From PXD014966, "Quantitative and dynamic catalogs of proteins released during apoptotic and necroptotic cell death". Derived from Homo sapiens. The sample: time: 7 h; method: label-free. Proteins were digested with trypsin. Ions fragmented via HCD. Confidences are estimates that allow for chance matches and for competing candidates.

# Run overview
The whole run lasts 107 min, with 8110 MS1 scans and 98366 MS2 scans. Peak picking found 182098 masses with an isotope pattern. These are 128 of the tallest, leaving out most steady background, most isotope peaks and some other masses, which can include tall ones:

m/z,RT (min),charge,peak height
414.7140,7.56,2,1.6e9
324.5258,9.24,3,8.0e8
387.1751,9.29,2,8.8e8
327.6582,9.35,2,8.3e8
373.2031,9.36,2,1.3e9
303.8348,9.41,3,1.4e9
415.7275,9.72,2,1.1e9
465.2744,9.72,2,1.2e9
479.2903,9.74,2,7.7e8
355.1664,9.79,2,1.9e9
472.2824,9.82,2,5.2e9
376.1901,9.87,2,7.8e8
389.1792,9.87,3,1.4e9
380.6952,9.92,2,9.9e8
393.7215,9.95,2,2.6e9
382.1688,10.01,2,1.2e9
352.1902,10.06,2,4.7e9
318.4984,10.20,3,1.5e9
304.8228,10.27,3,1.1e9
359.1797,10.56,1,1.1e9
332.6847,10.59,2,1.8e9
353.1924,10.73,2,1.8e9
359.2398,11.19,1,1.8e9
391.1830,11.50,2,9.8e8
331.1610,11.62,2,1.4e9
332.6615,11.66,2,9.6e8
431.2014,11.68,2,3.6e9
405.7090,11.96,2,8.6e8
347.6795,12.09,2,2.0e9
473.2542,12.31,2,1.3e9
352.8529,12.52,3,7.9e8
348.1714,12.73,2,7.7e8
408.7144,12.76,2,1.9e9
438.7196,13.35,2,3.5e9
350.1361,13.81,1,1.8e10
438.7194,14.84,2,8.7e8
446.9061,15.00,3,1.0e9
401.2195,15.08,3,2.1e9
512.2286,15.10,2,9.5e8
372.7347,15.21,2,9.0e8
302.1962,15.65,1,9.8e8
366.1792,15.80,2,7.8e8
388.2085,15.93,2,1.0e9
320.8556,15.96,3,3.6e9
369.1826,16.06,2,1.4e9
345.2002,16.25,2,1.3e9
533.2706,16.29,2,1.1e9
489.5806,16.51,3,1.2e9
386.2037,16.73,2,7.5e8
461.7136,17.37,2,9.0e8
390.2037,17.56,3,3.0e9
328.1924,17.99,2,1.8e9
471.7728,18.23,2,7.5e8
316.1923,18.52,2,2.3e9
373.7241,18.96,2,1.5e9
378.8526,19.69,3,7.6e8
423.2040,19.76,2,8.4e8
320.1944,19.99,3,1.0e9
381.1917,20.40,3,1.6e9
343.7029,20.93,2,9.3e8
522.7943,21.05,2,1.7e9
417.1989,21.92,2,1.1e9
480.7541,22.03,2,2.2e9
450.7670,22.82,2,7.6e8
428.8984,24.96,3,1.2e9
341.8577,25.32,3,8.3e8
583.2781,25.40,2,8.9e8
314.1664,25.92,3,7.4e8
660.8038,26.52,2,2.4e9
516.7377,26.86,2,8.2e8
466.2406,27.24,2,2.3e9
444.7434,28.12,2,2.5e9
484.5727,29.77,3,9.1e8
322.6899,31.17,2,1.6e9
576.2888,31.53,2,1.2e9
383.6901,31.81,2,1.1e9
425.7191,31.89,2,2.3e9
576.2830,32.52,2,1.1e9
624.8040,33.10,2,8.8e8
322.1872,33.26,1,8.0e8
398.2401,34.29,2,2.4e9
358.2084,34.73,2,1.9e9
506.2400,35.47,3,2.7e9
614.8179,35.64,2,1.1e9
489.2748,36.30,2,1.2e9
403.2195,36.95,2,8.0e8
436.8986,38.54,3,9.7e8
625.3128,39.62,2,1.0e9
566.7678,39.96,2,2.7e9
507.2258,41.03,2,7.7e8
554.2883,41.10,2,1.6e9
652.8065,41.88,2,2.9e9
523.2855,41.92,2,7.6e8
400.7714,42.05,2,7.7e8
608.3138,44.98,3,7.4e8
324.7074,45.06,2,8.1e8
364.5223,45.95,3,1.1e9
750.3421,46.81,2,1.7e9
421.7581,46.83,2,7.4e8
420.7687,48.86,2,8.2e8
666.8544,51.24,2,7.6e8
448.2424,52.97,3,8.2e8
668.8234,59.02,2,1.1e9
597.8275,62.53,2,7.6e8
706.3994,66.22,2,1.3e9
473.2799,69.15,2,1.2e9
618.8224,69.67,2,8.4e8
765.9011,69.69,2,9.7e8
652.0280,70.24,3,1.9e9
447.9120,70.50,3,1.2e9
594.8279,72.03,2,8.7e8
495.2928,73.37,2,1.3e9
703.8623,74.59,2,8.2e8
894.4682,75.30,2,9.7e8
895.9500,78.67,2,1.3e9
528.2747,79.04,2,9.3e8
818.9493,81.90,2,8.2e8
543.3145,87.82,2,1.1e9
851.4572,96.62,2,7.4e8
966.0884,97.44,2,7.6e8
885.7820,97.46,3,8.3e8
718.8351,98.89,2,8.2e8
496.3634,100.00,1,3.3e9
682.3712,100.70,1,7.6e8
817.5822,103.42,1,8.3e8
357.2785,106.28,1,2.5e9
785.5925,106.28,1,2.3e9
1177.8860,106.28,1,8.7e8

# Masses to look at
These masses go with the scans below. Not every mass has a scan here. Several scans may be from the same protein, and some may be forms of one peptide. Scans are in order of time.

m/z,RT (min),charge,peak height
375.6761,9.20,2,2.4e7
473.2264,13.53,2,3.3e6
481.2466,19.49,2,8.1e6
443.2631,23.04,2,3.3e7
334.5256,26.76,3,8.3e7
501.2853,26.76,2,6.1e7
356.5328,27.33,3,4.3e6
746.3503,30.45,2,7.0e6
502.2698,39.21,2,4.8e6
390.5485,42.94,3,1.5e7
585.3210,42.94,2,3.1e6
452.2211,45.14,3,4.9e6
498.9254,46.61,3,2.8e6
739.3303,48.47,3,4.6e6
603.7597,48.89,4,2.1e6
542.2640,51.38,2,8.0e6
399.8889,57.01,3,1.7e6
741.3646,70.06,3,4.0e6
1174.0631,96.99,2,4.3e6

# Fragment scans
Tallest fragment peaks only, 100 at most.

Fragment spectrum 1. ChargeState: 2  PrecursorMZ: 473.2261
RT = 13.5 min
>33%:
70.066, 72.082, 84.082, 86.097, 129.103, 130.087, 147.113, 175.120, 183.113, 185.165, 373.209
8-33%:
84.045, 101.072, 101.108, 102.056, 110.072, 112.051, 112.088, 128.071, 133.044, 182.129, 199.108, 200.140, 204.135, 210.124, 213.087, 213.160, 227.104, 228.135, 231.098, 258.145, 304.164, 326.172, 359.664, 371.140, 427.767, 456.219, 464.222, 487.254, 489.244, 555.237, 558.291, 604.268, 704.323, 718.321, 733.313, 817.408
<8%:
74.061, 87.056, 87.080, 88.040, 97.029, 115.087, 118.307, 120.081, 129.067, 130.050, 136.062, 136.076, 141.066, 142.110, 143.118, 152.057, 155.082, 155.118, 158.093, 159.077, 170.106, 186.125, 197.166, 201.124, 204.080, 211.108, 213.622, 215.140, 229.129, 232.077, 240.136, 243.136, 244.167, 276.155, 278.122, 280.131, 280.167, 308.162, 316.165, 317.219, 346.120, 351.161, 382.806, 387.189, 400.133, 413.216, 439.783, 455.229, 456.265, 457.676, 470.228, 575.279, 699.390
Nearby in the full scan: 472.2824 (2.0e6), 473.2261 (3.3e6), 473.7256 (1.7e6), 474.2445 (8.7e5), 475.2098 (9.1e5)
Suggested sequence: QVC[+57.0215]ANPEK, almost certain
Marked peaks:
- imm. P, 70.066
- imm. V, 72.082
- imm. E-H2O, 84.045
- imm. K-NH3, 84.082
- imm. N, 87.056
- a(1), 101.072
- imm. K, 101.108
- imm. E, 102.056
- y(1)-H2O, 129.103
- y(1)-NH3, 130.087
- imm. C(cam), 133.044
- y(1), 147.113
- a(2), 200.140
- b(2)-H2O, 210.124
- b(2)-NH3, 211.108
- b(2), 228.135
- y(2)-H2O, 258.145
- y(2), 276.155
- internal-C[+57.0215]AN, 346.120
- y(6)^2+, 359.664
- b(3)-NH3, 371.140
- y(3), 373.209
- p-H2O^2+, 464.222
- y(4)-NH3, 470.228
- y(4), 487.254
- b(5)-H2O, 555.237
- y(5), 558.291
- y(6), 718.321

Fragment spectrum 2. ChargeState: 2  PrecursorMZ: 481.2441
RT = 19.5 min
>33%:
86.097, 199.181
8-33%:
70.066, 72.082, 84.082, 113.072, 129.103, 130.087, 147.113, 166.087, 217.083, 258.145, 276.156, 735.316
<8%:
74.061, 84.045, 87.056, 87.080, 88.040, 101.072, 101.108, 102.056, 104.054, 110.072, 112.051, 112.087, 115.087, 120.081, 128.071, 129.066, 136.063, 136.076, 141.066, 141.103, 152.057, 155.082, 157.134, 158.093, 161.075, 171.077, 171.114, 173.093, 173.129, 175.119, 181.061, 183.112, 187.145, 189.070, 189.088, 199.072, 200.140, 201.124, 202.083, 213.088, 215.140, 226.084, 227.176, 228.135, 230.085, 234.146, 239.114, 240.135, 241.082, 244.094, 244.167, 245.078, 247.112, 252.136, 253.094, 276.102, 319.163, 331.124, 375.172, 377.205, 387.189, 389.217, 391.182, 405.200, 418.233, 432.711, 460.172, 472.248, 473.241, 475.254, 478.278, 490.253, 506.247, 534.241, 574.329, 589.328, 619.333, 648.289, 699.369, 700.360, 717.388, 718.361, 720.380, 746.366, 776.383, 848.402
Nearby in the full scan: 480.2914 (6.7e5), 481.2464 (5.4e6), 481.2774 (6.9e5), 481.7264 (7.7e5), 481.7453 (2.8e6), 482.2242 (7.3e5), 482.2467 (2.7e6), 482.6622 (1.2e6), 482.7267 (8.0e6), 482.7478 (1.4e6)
Suggested sequence: LLSNEEEK, almost certain
Marked peaks:
- imm. E-H2O, 84.045
- imm. K-NH3, 84.082
- imm. L/I, 86.097
- imm. N, 87.056
- imm. K, 101.108
- imm. E, 102.056
- y(1)-H2O, 129.103
- y(1)-NH3, 130.087
- y(1), 147.113
- internal-LS-CO, 173.129
- internal-LS-H2O, 183.112
- a(2), 199.181
- internal-LS, 201.124
- internal-SN, 202.083
- internal-NE-H2O, 226.084
- b(2), 227.176
- internal-NE, 244.094
- y(2)-H2O, 258.145
- y(2), 276.156
- internal-SNE, 331.124
- y(3)-H2O, 387.189
- y(3), 405.200
- internal-SNEE, 460.172
- y(4), 534.241
- y(5), 648.289
- y(6), 735.316
- y(7), 848.402

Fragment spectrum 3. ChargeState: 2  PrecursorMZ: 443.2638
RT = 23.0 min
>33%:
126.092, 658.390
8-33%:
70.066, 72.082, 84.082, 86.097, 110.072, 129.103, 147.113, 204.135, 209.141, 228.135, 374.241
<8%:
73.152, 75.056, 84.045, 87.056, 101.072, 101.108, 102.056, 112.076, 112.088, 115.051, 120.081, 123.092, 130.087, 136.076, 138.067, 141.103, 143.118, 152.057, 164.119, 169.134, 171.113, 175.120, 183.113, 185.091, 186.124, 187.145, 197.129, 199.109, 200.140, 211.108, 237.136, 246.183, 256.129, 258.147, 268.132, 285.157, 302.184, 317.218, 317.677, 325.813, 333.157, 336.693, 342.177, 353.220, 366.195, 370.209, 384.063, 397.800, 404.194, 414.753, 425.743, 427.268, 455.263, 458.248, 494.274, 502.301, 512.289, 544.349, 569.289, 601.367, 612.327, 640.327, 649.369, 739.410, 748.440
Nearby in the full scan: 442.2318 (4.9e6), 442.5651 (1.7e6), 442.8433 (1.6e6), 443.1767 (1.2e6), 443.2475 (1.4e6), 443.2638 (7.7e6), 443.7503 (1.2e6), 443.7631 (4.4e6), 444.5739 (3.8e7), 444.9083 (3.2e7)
Suggested sequence: IGGGGVQLGK, highly likely
Marked peaks:
- imm. V, 72.082
- imm. Q-NH3, 84.045
- imm. K-NH3, 84.082
- imm. L/I, 86.097
- imm. Q, 101.072
- imm. K, 101.108
- y(1)-H2O, 129.103
- y(1)-NH3, 130.087
- a(2), 143.118
- y(1), 147.113
- b(2), 171.113
- y(2)-H2O, 186.124
- a(3), 200.140
- y(2), 204.135
- b(3), 228.135
- b(4), 285.157
- y(3), 317.218
- b(5), 342.177
- y(4)-H2O, 427.268
- y(5), 544.349
- y(6), 601.367
- y(7), 658.390
- b(9), 739.410

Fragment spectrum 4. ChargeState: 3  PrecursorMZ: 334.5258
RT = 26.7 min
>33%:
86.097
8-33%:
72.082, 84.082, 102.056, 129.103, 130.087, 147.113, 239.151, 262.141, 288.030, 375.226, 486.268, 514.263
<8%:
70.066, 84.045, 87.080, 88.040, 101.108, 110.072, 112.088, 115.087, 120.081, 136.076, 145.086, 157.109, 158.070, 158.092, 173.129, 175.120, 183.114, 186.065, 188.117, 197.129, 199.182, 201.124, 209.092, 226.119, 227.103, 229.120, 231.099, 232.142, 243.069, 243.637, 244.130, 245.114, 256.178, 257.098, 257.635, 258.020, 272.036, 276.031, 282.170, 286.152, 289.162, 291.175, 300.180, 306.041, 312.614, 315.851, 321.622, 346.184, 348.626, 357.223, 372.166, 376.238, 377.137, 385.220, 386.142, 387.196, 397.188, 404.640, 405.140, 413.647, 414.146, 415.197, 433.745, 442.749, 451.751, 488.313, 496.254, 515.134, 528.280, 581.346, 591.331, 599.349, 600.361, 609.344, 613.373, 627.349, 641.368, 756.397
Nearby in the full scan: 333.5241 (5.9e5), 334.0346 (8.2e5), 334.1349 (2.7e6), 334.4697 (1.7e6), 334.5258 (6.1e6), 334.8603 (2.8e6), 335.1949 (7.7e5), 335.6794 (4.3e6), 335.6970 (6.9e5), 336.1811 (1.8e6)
Suggested sequence: VREELIDK, highly likely
Marked peaks:
- imm. V, 72.082
- imm. E-H2O, 84.045
- imm. K-NH3, 84.082
- imm. L/I, 86.097
- imm. D, 88.040
- imm. K, 101.108
- imm. E, 102.056
- imm. R-NH3, 112.088
- y(1)-H2O, 129.103
- y(1)-NH3, 130.087
- y(1), 147.113
- y(3)^2+, 188.117
- internal-ID-CO, 201.124
- internal-ID, 229.120
- b(2)-NH3, 239.151
- y(2)-H2O, 244.130
- y(2)-NH3, 245.114
- b(2), 256.178
- b(4)^2+, 257.635
- y(2), 262.141
- internal-RE, 286.152
- a(3), 357.223
- y(3), 375.226
- b(3), 385.220
- internal-REE, 415.197
- y(7)-H2O^2+, 442.749
- y(7)^2+, 451.751
- a(4), 486.268
- y(4), 488.313
- b(4)-H2O, 496.254
- b(4), 514.263
- internal-REEL, 528.280
- y(5)-H2O, 599.349
- b(5)-H2O, 609.344
- b(5), 627.349

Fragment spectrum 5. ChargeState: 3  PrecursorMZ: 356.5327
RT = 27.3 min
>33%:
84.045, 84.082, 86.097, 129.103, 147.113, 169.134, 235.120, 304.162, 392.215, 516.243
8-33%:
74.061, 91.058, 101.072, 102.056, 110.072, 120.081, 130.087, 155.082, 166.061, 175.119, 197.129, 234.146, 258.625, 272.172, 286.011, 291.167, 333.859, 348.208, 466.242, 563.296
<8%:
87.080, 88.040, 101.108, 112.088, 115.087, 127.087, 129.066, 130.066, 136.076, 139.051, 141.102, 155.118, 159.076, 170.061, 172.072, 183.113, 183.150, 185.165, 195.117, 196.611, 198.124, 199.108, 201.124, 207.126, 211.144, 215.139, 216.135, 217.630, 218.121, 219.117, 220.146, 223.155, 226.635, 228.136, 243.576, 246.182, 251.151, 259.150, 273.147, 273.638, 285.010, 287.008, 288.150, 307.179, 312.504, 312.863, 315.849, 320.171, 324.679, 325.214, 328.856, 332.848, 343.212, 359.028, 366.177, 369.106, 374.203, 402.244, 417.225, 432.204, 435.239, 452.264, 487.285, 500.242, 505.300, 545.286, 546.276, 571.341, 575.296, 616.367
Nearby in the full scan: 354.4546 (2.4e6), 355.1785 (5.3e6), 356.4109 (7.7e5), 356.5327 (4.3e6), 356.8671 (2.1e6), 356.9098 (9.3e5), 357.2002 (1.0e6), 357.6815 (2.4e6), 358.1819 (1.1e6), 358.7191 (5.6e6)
Suggested sequence: PHLSQLTGSK, almost certain
Marked peaks:
- y(1)^2+, 74.061
- imm. Q-NH3, 84.045
- imm. K-NH3, 84.082
- imm. L/I, 86.097
- imm. Q, 101.072
- imm. K, 101.108
- imm. H, 110.072
- y(1)-H2O, 129.103
- y(1)-NH3, 130.087
- y(1), 147.113
- y(4)^2+, 196.611
- a(2), 207.126
- y(2)-H2O, 216.135
- b(4)^2+, 218.121
- y(2), 234.146
- b(2), 235.120
- b(5)-H2O^2+, 273.147
- b(5)-NH3^2+, 273.638
- y(3), 291.167
- b(3), 348.208
- y(4)-H2O, 374.203
- y(4), 392.215
- b(4)-H2O, 417.225
- b(4), 435.239
- internal-HLSQ, 466.242
- y(5)-H2O, 487.285
- y(5), 505.300
- b(5)-H2O, 545.286
- b(5), 563.296

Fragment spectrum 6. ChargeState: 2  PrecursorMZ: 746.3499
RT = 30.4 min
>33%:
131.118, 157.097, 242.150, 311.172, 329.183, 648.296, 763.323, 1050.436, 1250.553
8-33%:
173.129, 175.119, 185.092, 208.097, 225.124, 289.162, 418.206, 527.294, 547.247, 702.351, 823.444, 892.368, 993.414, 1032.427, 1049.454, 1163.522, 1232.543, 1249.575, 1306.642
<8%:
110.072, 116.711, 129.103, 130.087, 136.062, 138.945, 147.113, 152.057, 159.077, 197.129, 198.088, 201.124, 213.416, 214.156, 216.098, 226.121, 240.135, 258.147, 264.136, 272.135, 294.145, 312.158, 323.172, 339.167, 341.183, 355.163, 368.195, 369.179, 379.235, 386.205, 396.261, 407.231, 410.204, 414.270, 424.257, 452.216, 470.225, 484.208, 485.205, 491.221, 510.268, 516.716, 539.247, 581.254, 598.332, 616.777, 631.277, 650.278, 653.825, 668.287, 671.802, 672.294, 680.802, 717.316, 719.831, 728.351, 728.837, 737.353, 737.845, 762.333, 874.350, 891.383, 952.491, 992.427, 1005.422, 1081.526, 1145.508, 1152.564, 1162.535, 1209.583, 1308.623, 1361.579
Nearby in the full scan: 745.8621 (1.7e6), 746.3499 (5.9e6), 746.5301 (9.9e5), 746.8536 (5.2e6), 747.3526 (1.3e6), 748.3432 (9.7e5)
Suggested sequence: no confident match

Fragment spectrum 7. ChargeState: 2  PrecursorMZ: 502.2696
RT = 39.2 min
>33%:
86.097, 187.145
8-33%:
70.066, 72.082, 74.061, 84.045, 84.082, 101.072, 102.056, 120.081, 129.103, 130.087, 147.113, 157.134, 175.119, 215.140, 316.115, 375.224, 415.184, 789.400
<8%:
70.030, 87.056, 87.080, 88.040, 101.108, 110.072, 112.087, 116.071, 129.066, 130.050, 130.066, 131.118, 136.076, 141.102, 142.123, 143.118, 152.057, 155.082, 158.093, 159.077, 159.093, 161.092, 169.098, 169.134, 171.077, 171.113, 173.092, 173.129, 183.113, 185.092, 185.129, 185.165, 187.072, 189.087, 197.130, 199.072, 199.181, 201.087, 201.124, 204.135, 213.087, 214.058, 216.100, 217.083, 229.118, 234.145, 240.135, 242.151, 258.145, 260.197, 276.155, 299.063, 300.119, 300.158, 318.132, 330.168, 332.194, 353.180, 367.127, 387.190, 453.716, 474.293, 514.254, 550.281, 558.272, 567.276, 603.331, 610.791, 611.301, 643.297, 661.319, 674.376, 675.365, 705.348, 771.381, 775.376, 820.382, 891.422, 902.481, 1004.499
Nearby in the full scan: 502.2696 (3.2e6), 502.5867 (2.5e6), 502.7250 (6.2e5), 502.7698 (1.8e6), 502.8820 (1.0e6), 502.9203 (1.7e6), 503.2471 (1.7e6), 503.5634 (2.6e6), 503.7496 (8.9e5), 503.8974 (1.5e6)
Suggested sequence: TLDAEVVEK, almost certain
Marked peaks:
- imm. V, 72.082
- a(1), 74.061
- imm. E-H2O, 84.045
- imm. K-NH3, 84.082
- imm. L/I, 86.097
- imm. D, 88.040
- imm. K, 101.108
- imm. E, 102.056
- y(1)-H2O, 129.103
- y(1)-NH3, 130.087
- y(1), 147.113
- internal-DA-CO, 159.077
- internal-AE-CO, 173.092
- internal-DA, 187.072
- a(2), 187.145
- b(2)-H2O, 197.130
- internal-AE, 201.087
- internal-LD-CO, 201.124
- b(2), 215.140
- internal-LD, 229.118
- y(2)-H2O, 258.145
- y(2), 276.155
- internal-LDA, 300.158
- internal-DAE, 316.115
- b(3), 330.168
- y(3), 375.224
- internal-DAEV, 415.184
- y(4), 474.293
- y(5), 603.331
- b(6)-H2O, 611.301
- y(6), 674.376
- y(7)-H2O, 771.381
- y(7), 789.400
- y(8), 902.481

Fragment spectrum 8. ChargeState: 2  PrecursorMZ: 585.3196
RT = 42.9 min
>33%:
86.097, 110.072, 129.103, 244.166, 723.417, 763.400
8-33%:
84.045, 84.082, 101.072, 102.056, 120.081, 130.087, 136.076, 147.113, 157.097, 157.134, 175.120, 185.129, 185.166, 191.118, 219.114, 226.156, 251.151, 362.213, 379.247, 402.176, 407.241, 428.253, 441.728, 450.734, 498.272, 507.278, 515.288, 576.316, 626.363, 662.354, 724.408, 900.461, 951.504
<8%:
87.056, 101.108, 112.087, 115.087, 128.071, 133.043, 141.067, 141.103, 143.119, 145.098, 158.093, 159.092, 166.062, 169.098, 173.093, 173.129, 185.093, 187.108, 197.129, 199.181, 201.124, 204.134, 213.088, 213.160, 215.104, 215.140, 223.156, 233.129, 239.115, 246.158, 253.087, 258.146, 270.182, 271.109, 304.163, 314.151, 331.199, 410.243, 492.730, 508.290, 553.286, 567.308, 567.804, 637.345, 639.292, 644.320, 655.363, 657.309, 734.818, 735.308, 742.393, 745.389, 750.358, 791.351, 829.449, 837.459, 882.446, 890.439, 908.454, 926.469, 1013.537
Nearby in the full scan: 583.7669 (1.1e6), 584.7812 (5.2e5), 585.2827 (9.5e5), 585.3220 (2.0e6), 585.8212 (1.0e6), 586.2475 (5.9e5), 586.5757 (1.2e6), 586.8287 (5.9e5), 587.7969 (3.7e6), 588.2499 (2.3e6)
Suggested sequence: GVLHTFSPSPK, almost certain
Marked peaks:
- imm. K-NH3, 84.082
- imm. L/I, 86.097
- imm. K, 101.108
- imm. H, 110.072
- imm. F, 120.081
- a(2), 129.103
- y(1)-NH3, 130.087
- y(1), 147.113
- b(2), 157.097
- internal-SP, 185.093
- internal-VL-CO, 185.166
- internal-VL, 213.160
- internal-LH-CO, 223.156
- y(2)-H2O, 226.156
- internal-HT, 239.115
- y(2), 244.166
- internal-LH, 251.151
- y(5)^2+, 258.146
- b(3), 270.182
- y(3), 331.199
- a(4), 379.247
- b(4), 407.241
- y(4)-H2O, 410.243
- y(4), 428.253
- y(8)-H2O^2+, 441.728
- y(8)^2+, 450.734
- y(9)-H2O^2+, 498.272
- y(9)^2+, 507.278
- b(5), 508.290
- y(5), 515.288
- p-H2O^2+, 576.316
- b(6)-H2O, 637.345
- b(6), 655.363
- y(6), 662.354
- b(7), 742.393
- y(7)-H2O, 745.389
- y(7), 763.400
- y(8)-H2O, 882.446
- y(8), 900.461
- b(9), 926.469
- y(9), 1013.537

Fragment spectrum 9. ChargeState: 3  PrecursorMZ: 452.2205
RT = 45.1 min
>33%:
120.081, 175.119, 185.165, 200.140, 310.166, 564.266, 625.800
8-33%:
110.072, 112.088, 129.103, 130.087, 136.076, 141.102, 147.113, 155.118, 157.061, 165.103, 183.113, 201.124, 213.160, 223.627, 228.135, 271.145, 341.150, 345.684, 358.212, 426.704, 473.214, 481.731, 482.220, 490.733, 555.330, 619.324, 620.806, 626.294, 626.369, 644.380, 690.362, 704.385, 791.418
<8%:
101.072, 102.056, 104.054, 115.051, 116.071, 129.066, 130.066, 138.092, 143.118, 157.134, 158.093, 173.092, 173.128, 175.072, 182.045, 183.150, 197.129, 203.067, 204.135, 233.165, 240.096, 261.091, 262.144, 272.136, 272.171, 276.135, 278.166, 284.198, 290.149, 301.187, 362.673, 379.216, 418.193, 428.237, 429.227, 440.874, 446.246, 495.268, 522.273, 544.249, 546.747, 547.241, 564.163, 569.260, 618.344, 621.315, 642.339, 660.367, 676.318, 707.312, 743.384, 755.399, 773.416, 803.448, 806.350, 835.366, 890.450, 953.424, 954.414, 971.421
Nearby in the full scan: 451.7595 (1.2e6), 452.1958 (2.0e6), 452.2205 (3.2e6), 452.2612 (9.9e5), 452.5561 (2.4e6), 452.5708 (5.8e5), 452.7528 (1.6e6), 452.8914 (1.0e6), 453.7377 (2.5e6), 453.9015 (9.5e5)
Suggested sequence: NLFQQYDRDR, almost certain
Marked peaks:
- imm. Q, 101.072
- imm. R-NH3, 112.088
- imm. F, 120.081
- imm. Y, 136.076
- y(1)-NH3, 158.093
- y(1), 175.119
- a(2), 200.140
- y(3)^2+, 223.627
- b(2), 228.135
- y(2)-H2O, 272.136
- y(2), 290.149
- y(5)^2+, 362.673
- y(6)-NH3^2+, 418.193
- y(6)^2+, 426.704
- y(3)-H2O, 428.237
- y(3)-NH3, 429.227
- y(3), 446.246
- y(7)-H2O^2+, 481.731
- y(7)-NH3^2+, 482.220
- y(7)^2+, 490.733
- y(4)-NH3, 544.249
- y(8)^2+, 564.266
- y(9)^2+, 620.806
- y(5)-NH3, 707.312
- y(6)-NH3, 835.366

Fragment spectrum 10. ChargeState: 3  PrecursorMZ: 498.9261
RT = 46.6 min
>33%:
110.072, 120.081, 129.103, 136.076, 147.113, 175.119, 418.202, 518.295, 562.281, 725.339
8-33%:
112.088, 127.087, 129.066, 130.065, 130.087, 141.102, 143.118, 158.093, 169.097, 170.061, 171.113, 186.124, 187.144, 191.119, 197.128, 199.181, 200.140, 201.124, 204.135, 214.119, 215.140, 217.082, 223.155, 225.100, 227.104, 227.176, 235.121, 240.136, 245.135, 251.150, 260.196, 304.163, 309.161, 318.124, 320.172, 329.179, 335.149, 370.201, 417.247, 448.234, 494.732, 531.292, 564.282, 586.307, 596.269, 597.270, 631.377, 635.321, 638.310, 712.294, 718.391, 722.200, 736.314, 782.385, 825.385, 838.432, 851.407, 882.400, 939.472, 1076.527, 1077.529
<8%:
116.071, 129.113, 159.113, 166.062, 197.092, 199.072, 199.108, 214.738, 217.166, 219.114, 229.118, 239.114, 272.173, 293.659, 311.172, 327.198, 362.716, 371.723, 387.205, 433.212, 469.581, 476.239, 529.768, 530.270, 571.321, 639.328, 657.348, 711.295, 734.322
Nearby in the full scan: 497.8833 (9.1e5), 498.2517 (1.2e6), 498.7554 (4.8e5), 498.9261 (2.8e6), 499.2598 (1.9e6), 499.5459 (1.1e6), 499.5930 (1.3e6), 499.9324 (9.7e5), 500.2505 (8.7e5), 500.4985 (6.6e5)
Suggested sequence: APHLHTLYNIC[+57.0215]R, almost certain
Marked peaks:
- imm. H, 110.072
- imm. R-NH3, 112.088
- imm. R, 129.113
- imm. Y, 136.076
- a(2), 141.102
- y(1)-NH3, 158.093
- b(2), 169.097
- y(1), 175.119
- y(2)-NH3, 318.124
- b(6)-H2O^2+, 320.172
- b(6)^2+, 329.179
- y(2), 335.149
- y(3), 448.234
- y(8)-H2O^2+, 529.768
- y(8)-H2O^2+ iso1, 530.270
- y(4), 562.281
- y(9)-H2O^2+, 586.307
- b(6)-H2O, 639.328
- b(6), 657.348
- y(5), 725.339
- y(6), 838.432
- y(7), 939.472
- y(8), 1076.527
- y(8) iso1, 1077.529

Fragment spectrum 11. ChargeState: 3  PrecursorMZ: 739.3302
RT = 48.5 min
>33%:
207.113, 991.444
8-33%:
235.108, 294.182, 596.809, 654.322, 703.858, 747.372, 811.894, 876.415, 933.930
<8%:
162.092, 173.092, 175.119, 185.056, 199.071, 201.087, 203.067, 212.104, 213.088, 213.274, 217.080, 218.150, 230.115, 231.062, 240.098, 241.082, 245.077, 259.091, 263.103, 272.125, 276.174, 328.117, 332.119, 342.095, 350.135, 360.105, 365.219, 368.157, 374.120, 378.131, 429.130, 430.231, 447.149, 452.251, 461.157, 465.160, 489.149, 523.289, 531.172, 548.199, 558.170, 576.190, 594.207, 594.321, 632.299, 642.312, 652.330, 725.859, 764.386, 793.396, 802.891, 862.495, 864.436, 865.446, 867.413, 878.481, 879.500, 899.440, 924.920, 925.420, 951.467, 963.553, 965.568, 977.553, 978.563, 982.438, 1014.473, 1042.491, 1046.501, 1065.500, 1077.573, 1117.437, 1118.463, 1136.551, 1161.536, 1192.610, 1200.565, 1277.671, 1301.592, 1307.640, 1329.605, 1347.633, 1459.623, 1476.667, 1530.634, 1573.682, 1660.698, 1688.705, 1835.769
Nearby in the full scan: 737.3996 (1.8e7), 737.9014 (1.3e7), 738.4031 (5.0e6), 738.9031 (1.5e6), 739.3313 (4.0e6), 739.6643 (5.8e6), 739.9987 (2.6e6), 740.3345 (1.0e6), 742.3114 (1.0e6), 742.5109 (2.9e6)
Suggested sequence: SFDDEESVDGNRPSSAASAFK, almost certain
Marked peaks:
- internal-DD-CO, 203.067
- a(2), 207.113
- internal-SAA-H2O, 212.104
- internal-SAA, 230.115
- internal-DD, 231.062
- b(2), 235.108
- internal-EE-H2O, 241.082
- internal-DE, 245.077
- internal-EE, 259.091
- internal-FD, 263.103
- internal-VDG, 272.125
- y(2)-H2O, 276.174
- y(2), 294.182
- internal-DDE-H2O, 342.095
- b(3), 350.135
- internal-DDE, 360.105
- y(3), 365.219
- internal-DEE, 374.120
- internal-FDD, 378.131
- b(4)-H2O, 447.149
- y(4), 452.251
- b(4), 465.160
- internal-DDEE, 489.149
- y(5), 523.289
- b(5)-H2O, 576.190
- b(5), 594.207
- y(6), 594.321
- y(12)^2+, 596.809
- y(13)^2+, 654.322
- y(14)^2+, 703.858
- y(15)^2+, 747.372
- y(16)-H2O^2+, 802.891
- y(16)^2+, 811.894
- y(9), 865.446
- y(17)-H2O^2+, 867.413
- y(17)^2+, 876.415
- y(18)-H2O^2+, 924.920
- y(18)-NH3^2+, 925.420
- y(18)^2+, 933.930
- y(19)-H2O^2+, 982.438
- y(19)^2+, 991.444
- y(12), 1192.610
- y(13), 1307.640

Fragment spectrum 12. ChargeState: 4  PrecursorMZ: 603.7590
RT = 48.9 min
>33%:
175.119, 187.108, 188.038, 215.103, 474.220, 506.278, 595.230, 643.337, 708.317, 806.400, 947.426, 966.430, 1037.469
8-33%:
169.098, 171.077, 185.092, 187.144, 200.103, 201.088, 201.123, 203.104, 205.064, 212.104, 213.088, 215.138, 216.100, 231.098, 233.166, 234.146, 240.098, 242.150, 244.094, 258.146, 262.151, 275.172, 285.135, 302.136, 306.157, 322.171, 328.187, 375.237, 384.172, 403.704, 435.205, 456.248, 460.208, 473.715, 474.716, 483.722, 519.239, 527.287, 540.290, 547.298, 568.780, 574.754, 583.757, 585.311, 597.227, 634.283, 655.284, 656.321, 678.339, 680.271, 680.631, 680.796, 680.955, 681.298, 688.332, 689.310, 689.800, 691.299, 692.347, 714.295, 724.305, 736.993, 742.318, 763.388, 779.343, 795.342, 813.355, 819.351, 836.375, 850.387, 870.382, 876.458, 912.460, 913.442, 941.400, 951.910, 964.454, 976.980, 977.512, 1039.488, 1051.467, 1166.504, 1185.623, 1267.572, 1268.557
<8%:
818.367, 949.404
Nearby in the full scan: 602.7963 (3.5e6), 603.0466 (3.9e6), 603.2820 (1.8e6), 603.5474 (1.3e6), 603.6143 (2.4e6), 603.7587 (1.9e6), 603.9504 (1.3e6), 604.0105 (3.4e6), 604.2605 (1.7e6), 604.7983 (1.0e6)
Suggested sequence: GM[+15.9949]PAHFSDSAQTEAC[+57.0215]YHMLSR, almost certain
Marked peaks:
- y(1), 175.119
- b(2), 205.064
- y(2), 262.151
- internal-TEA, 302.136
- internal-PAH, 306.157
- y(5)^2+, 322.171
- y(3), 375.237
- y(6)^2+, 403.704
- y(7)-H2O^2+, 474.716
- y(7)^2+, 483.722
- y(4), 506.278
- y(8)^2+, 519.239
- y(9)-H2O^2+, 574.754
- y(9)^2+, 583.757
- y(10)^2+, 634.283
- y(5), 643.337
- internal-PAHFSD, 655.284
- y(17)^3+, 680.631
- y(11)-H2O^2+, 689.310
- y(11)-NH3^2+, 689.800
- b(8)-CH4SO, 795.342
- y(6), 806.400
- y(7)-NH3, 949.404
- y(16)^2+, 951.910
- y(7), 966.430
- y(8), 1037.469
- y(9), 1166.504
- y(10), 1267.572

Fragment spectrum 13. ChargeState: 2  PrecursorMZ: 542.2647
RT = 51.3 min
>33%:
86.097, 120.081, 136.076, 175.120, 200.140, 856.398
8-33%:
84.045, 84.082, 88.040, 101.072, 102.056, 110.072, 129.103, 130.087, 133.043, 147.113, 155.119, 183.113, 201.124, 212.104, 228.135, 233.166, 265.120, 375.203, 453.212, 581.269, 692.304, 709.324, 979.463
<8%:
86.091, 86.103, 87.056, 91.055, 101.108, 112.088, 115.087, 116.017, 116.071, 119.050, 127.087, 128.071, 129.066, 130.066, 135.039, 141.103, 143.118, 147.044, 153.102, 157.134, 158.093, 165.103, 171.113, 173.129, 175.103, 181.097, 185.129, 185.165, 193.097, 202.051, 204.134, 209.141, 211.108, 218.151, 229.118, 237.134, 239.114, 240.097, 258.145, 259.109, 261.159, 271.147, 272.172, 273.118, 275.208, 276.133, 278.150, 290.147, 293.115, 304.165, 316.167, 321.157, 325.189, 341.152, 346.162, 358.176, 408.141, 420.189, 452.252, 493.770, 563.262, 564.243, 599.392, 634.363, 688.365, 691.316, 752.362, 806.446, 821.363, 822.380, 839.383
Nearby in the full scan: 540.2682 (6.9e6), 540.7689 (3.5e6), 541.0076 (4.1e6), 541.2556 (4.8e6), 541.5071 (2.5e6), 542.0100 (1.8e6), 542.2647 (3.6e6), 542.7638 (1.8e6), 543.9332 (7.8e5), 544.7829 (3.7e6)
Against scan 9, the neutral mass is about 271.12 Da lighter. Shared peaks include that scan's b(2), y(1) and y(2).
Suggested sequence: NLFQQYDR, almost certain
Marked peaks:
- imm. Q-NH3, 84.045
- imm. L/I, 86.097
- a(1), 87.056
- imm. D, 88.040
- imm. Q, 101.072
- imm. R-NH3, 112.088
- imm. F, 120.081
- imm. Y, 136.076
- y(1)-NH3, 158.093
- y(1), 175.120
- a(2), 200.140
- b(2)-NH3, 211.108
- b(2), 228.135
- internal-LF-CO, 233.166
- internal-LF, 261.159
- y(2)-NH3, 273.118
- internal-FQ, 276.133
- y(2), 290.147
- y(5)-H2O^2+, 346.162
- b(3)-NH3, 358.176
- b(3), 375.203
- y(6)-NH3^2+, 420.189
- y(3), 453.212
- y(4)-H2O, 563.262
- y(4)-NH3, 564.243
- y(4), 581.269
- y(5)-H2O, 691.316
- y(5)-NH3, 692.304
- y(5), 709.324
- y(6), 856.398

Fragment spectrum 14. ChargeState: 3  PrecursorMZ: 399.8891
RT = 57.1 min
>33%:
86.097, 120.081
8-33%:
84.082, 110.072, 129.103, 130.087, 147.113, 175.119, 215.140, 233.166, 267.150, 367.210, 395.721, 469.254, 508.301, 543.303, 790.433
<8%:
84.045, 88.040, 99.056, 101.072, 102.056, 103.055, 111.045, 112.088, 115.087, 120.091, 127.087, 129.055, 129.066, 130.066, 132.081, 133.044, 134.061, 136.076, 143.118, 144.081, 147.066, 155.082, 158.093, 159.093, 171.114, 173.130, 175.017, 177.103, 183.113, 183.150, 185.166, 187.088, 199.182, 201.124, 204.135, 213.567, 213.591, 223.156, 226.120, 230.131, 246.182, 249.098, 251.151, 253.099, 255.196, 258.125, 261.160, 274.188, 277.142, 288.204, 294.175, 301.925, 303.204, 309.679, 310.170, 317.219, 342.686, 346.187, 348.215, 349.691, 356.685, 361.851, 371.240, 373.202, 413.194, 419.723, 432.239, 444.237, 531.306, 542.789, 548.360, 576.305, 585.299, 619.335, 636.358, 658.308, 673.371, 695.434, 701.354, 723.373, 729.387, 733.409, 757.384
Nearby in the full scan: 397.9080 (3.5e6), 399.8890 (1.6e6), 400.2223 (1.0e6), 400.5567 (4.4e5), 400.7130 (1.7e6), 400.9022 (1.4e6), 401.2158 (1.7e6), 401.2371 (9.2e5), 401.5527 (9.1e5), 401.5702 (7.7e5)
Suggested sequence: LFFGPQHRPV, almost certain
Marked peaks:
- imm. Q-NH3, 84.045
- imm. L/I, 86.097
- imm. Q, 101.072
- imm. H, 110.072
- imm. R-NH3, 112.088
- imm. F, 120.081
- internal-GP-CO, 127.087
- internal-GP, 155.082
- y(2), 215.140
- internal-PQ, 226.120
- a(2), 233.166
- b(2), 261.160
- y(5)-NH3^2+, 310.170
- y(6)^2+, 367.210
- y(3), 371.240
- y(7)^2+, 395.721
- y(8)^2+, 469.254
- y(4), 508.301
- y(9)^2+, 542.789
- y(5)-NH3, 619.335
- y(5), 636.358
- y(6), 733.409
- y(7), 790.433

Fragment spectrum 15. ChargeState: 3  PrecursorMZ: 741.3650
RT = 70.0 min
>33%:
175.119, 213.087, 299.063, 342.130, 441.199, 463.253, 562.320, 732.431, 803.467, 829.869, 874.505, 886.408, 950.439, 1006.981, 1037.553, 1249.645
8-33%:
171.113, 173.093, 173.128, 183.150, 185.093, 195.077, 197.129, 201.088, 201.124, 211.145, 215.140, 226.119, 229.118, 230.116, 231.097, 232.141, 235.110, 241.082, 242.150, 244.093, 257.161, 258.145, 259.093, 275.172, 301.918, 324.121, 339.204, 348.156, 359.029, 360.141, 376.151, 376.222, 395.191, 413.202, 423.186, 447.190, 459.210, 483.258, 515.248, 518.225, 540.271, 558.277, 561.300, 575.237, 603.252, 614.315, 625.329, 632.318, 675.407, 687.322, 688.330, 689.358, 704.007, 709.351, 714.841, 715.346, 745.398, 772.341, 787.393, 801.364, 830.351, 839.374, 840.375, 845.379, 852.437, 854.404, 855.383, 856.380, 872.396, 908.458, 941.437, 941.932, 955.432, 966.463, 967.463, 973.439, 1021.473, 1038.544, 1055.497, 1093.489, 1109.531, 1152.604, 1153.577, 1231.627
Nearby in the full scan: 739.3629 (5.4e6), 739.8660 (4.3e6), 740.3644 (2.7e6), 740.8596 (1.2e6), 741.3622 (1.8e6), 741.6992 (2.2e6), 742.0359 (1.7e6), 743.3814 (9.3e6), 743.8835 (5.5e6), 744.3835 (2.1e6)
Suggested sequence: EETVVENATPDYAAGLVSTQK, almost certain
Marked peaks:
- internal-GL, 171.113
- internal-AT, 173.093
- internal-TV-CO, 173.128
- internal-PD-CO, 185.093
- internal-TV, 201.124
- internal-PD, 213.087
- internal-VE, 229.118
- internal-TQ, 230.116
- a(2), 231.097
- internal-YA, 235.110
- b(2)-H2O, 241.082
- internal-AGL, 242.150
- internal-EN, 244.093
- y(2)-H2O, 257.161
- y(2)-NH3, 258.145
- b(2), 259.093
- y(2), 275.172
- b(3)-H2O, 342.130
- b(3), 360.141
- internal-PDY, 376.151
- y(3), 376.222
- b(4)-H2O, 441.199
- internal-PDYA, 447.190
- b(4), 459.210
- y(4), 463.253
- internal-PDYAA, 518.225
- b(5)-H2O, 540.271
- b(5), 558.277
- y(5), 562.320
- y(12)^2+, 625.329
- y(6), 675.407
- b(6), 687.322
- y(7), 732.431
- b(7), 801.364
- y(8), 803.467
- b(8)-H2O, 854.404
- b(8)-NH3, 855.383
- b(8), 872.396
- y(9), 874.505
- b(9)-H2O, 955.432
- b(9), 973.439
- y(10), 1037.553
- y(11), 1152.604
- y(12)-H2O, 1231.627
- y(12), 1249.645

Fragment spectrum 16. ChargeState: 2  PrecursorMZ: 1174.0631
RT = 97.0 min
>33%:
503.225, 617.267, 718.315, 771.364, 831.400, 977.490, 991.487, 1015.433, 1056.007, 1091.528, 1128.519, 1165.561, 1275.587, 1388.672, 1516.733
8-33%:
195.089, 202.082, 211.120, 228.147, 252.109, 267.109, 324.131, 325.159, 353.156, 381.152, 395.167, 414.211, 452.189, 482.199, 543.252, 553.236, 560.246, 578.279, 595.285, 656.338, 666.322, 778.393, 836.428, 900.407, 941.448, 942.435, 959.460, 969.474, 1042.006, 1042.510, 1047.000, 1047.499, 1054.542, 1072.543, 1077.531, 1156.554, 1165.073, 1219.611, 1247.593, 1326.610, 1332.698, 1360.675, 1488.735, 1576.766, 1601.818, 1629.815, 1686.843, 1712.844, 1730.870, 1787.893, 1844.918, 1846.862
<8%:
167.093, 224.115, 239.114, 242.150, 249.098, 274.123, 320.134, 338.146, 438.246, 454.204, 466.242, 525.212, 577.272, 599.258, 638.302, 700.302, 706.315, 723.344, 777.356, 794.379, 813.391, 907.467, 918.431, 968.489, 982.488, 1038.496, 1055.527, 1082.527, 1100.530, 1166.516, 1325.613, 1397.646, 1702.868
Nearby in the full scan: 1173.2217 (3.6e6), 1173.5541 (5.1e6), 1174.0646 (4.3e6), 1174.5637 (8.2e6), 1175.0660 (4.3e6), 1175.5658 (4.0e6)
Suggested sequence: ARGEELDEDLFLQLTGGHEAF, almost certain
Marked peaks:
- internal-GH-CO, 167.093
- internal-GH, 195.089
- b(2)-NH3, 211.120
- b(2), 228.147
- internal-HE-CO, 239.114
- internal-LQ, 242.150
- internal-HE-H2O, 249.098
- internal-GGH, 252.109
- internal-HE, 267.109
- internal-HEA-H2O, 320.134
- internal-GHE, 324.131
- internal-HEA, 338.146
- internal-TGGH, 353.156
- internal-GGHE, 381.152
- internal-GHEA, 395.167
- b(4), 414.211
- y(4), 503.225
- b(5), 543.252
- y(5), 560.246
- y(6)-H2O, 599.258
- y(6), 617.267
- b(11)^2+, 638.302
- b(6), 656.338
- y(7)-H2O, 700.302
- y(7), 718.315
- b(7), 771.364
- y(8)-H2O, 813.391
- y(8), 831.400
- b(8), 900.407
- y(9)-H2O, 941.448
- y(9)-NH3, 942.435
- y(9), 959.460
- b(18)-H2O^2+, 982.488
- b(18)^2+, 991.487
- b(9), 1015.433
- b(19)-H2O^2+, 1047.000
- b(19)-NH3^2+, 1047.499
- y(10)-H2O, 1054.542
- y(10)-NH3, 1055.527
- b(19)^2+, 1056.007
- y(10), 1072.543
- b(20)-H2O^2+, 1082.527
- b(20)^2+, 1091.528
- a(10), 1100.530
- b(10), 1128.519
- p-NH3^2+, 1165.561
- y(11), 1219.611
- a(11), 1247.593
- b(11), 1275.587
- y(12), 1332.698
- a(12), 1360.675
- b(12), 1388.672
- a(13), 1488.735
- b(13), 1516.733
- y(14), 1576.766
- a(14), 1601.818
- b(14), 1629.815
- a(15), 1702.868
- b(15)-H2O, 1712.844
- b(15), 1730.870
- b(16), 1787.893
- b(17), 1844.918

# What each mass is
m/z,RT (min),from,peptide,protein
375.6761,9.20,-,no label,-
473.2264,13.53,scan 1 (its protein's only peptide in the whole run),QVC[+57.0215]ANPEK,CCL5 (rests on one peptide)
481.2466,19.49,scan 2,LLSNEEEK,GAK
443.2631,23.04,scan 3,IGGGGVQLGK,DSC2
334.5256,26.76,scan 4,VREELIDK,IARS1
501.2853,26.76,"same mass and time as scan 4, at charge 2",VREELIDK,IARS1
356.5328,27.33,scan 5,PHLSQLTGSK,CLASP2
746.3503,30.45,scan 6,no label,-
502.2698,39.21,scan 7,TLDAEVVEK,NELFA
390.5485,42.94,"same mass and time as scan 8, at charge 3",GVLHTFSPSPK,GATAD2A
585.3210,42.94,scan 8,GVLHTFSPSPK,GATAD2A
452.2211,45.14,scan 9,NLFQQYDRDR,PEF1
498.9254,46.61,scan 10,APHLHTLYNIC[+57.0215]R,GAK
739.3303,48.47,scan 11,SFDDEESVDGNRPSSAASAFK,CLASP2
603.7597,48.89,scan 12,GM[+15.9949]PAHFSDSAQTEAC[+57.0215]YHMLSR,FERMT3
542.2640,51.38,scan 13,NLFQQYDR,PEF1
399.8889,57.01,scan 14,LFFGPQHRPV,FERMT3
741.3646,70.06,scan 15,EETVVENATPDYAAGLVSTQK,NELFA
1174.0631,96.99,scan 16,ARGEELDEDLFLQLTGGHEAF,FERMT3

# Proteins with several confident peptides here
- Scans 2 and 10: 2 peptides of Cyclin-G-associated kinase (GAK, O14976). These scans cover residues 71-78 and 479-490 of its 1311 residues.
- Scans 5 and 11: 2 peptides of CLIP-associating protein 2 (CLASP2, O75122). These scans cover residues 8-28 and 1257-1266 of its 1294 residues.
- Scans 7 and 15: 2 peptides of Negative elongation factor A (NELFA, Q9H3P2). These scans cover residues 277-285 and 289-309 of its 528 residues.
- Scans 9 and 13: 2 peptides of Peflin (PEF1, Q9UBV8). These scans cover residues 188-197 of its 284 residues.
- Scans 12, 14 and 16: 3 peptides of Fermitin family homolog 3 (FERMT3, Q86UX7). These scans cover residues 91-100, 180-200 and 647-667 of its 667 residues.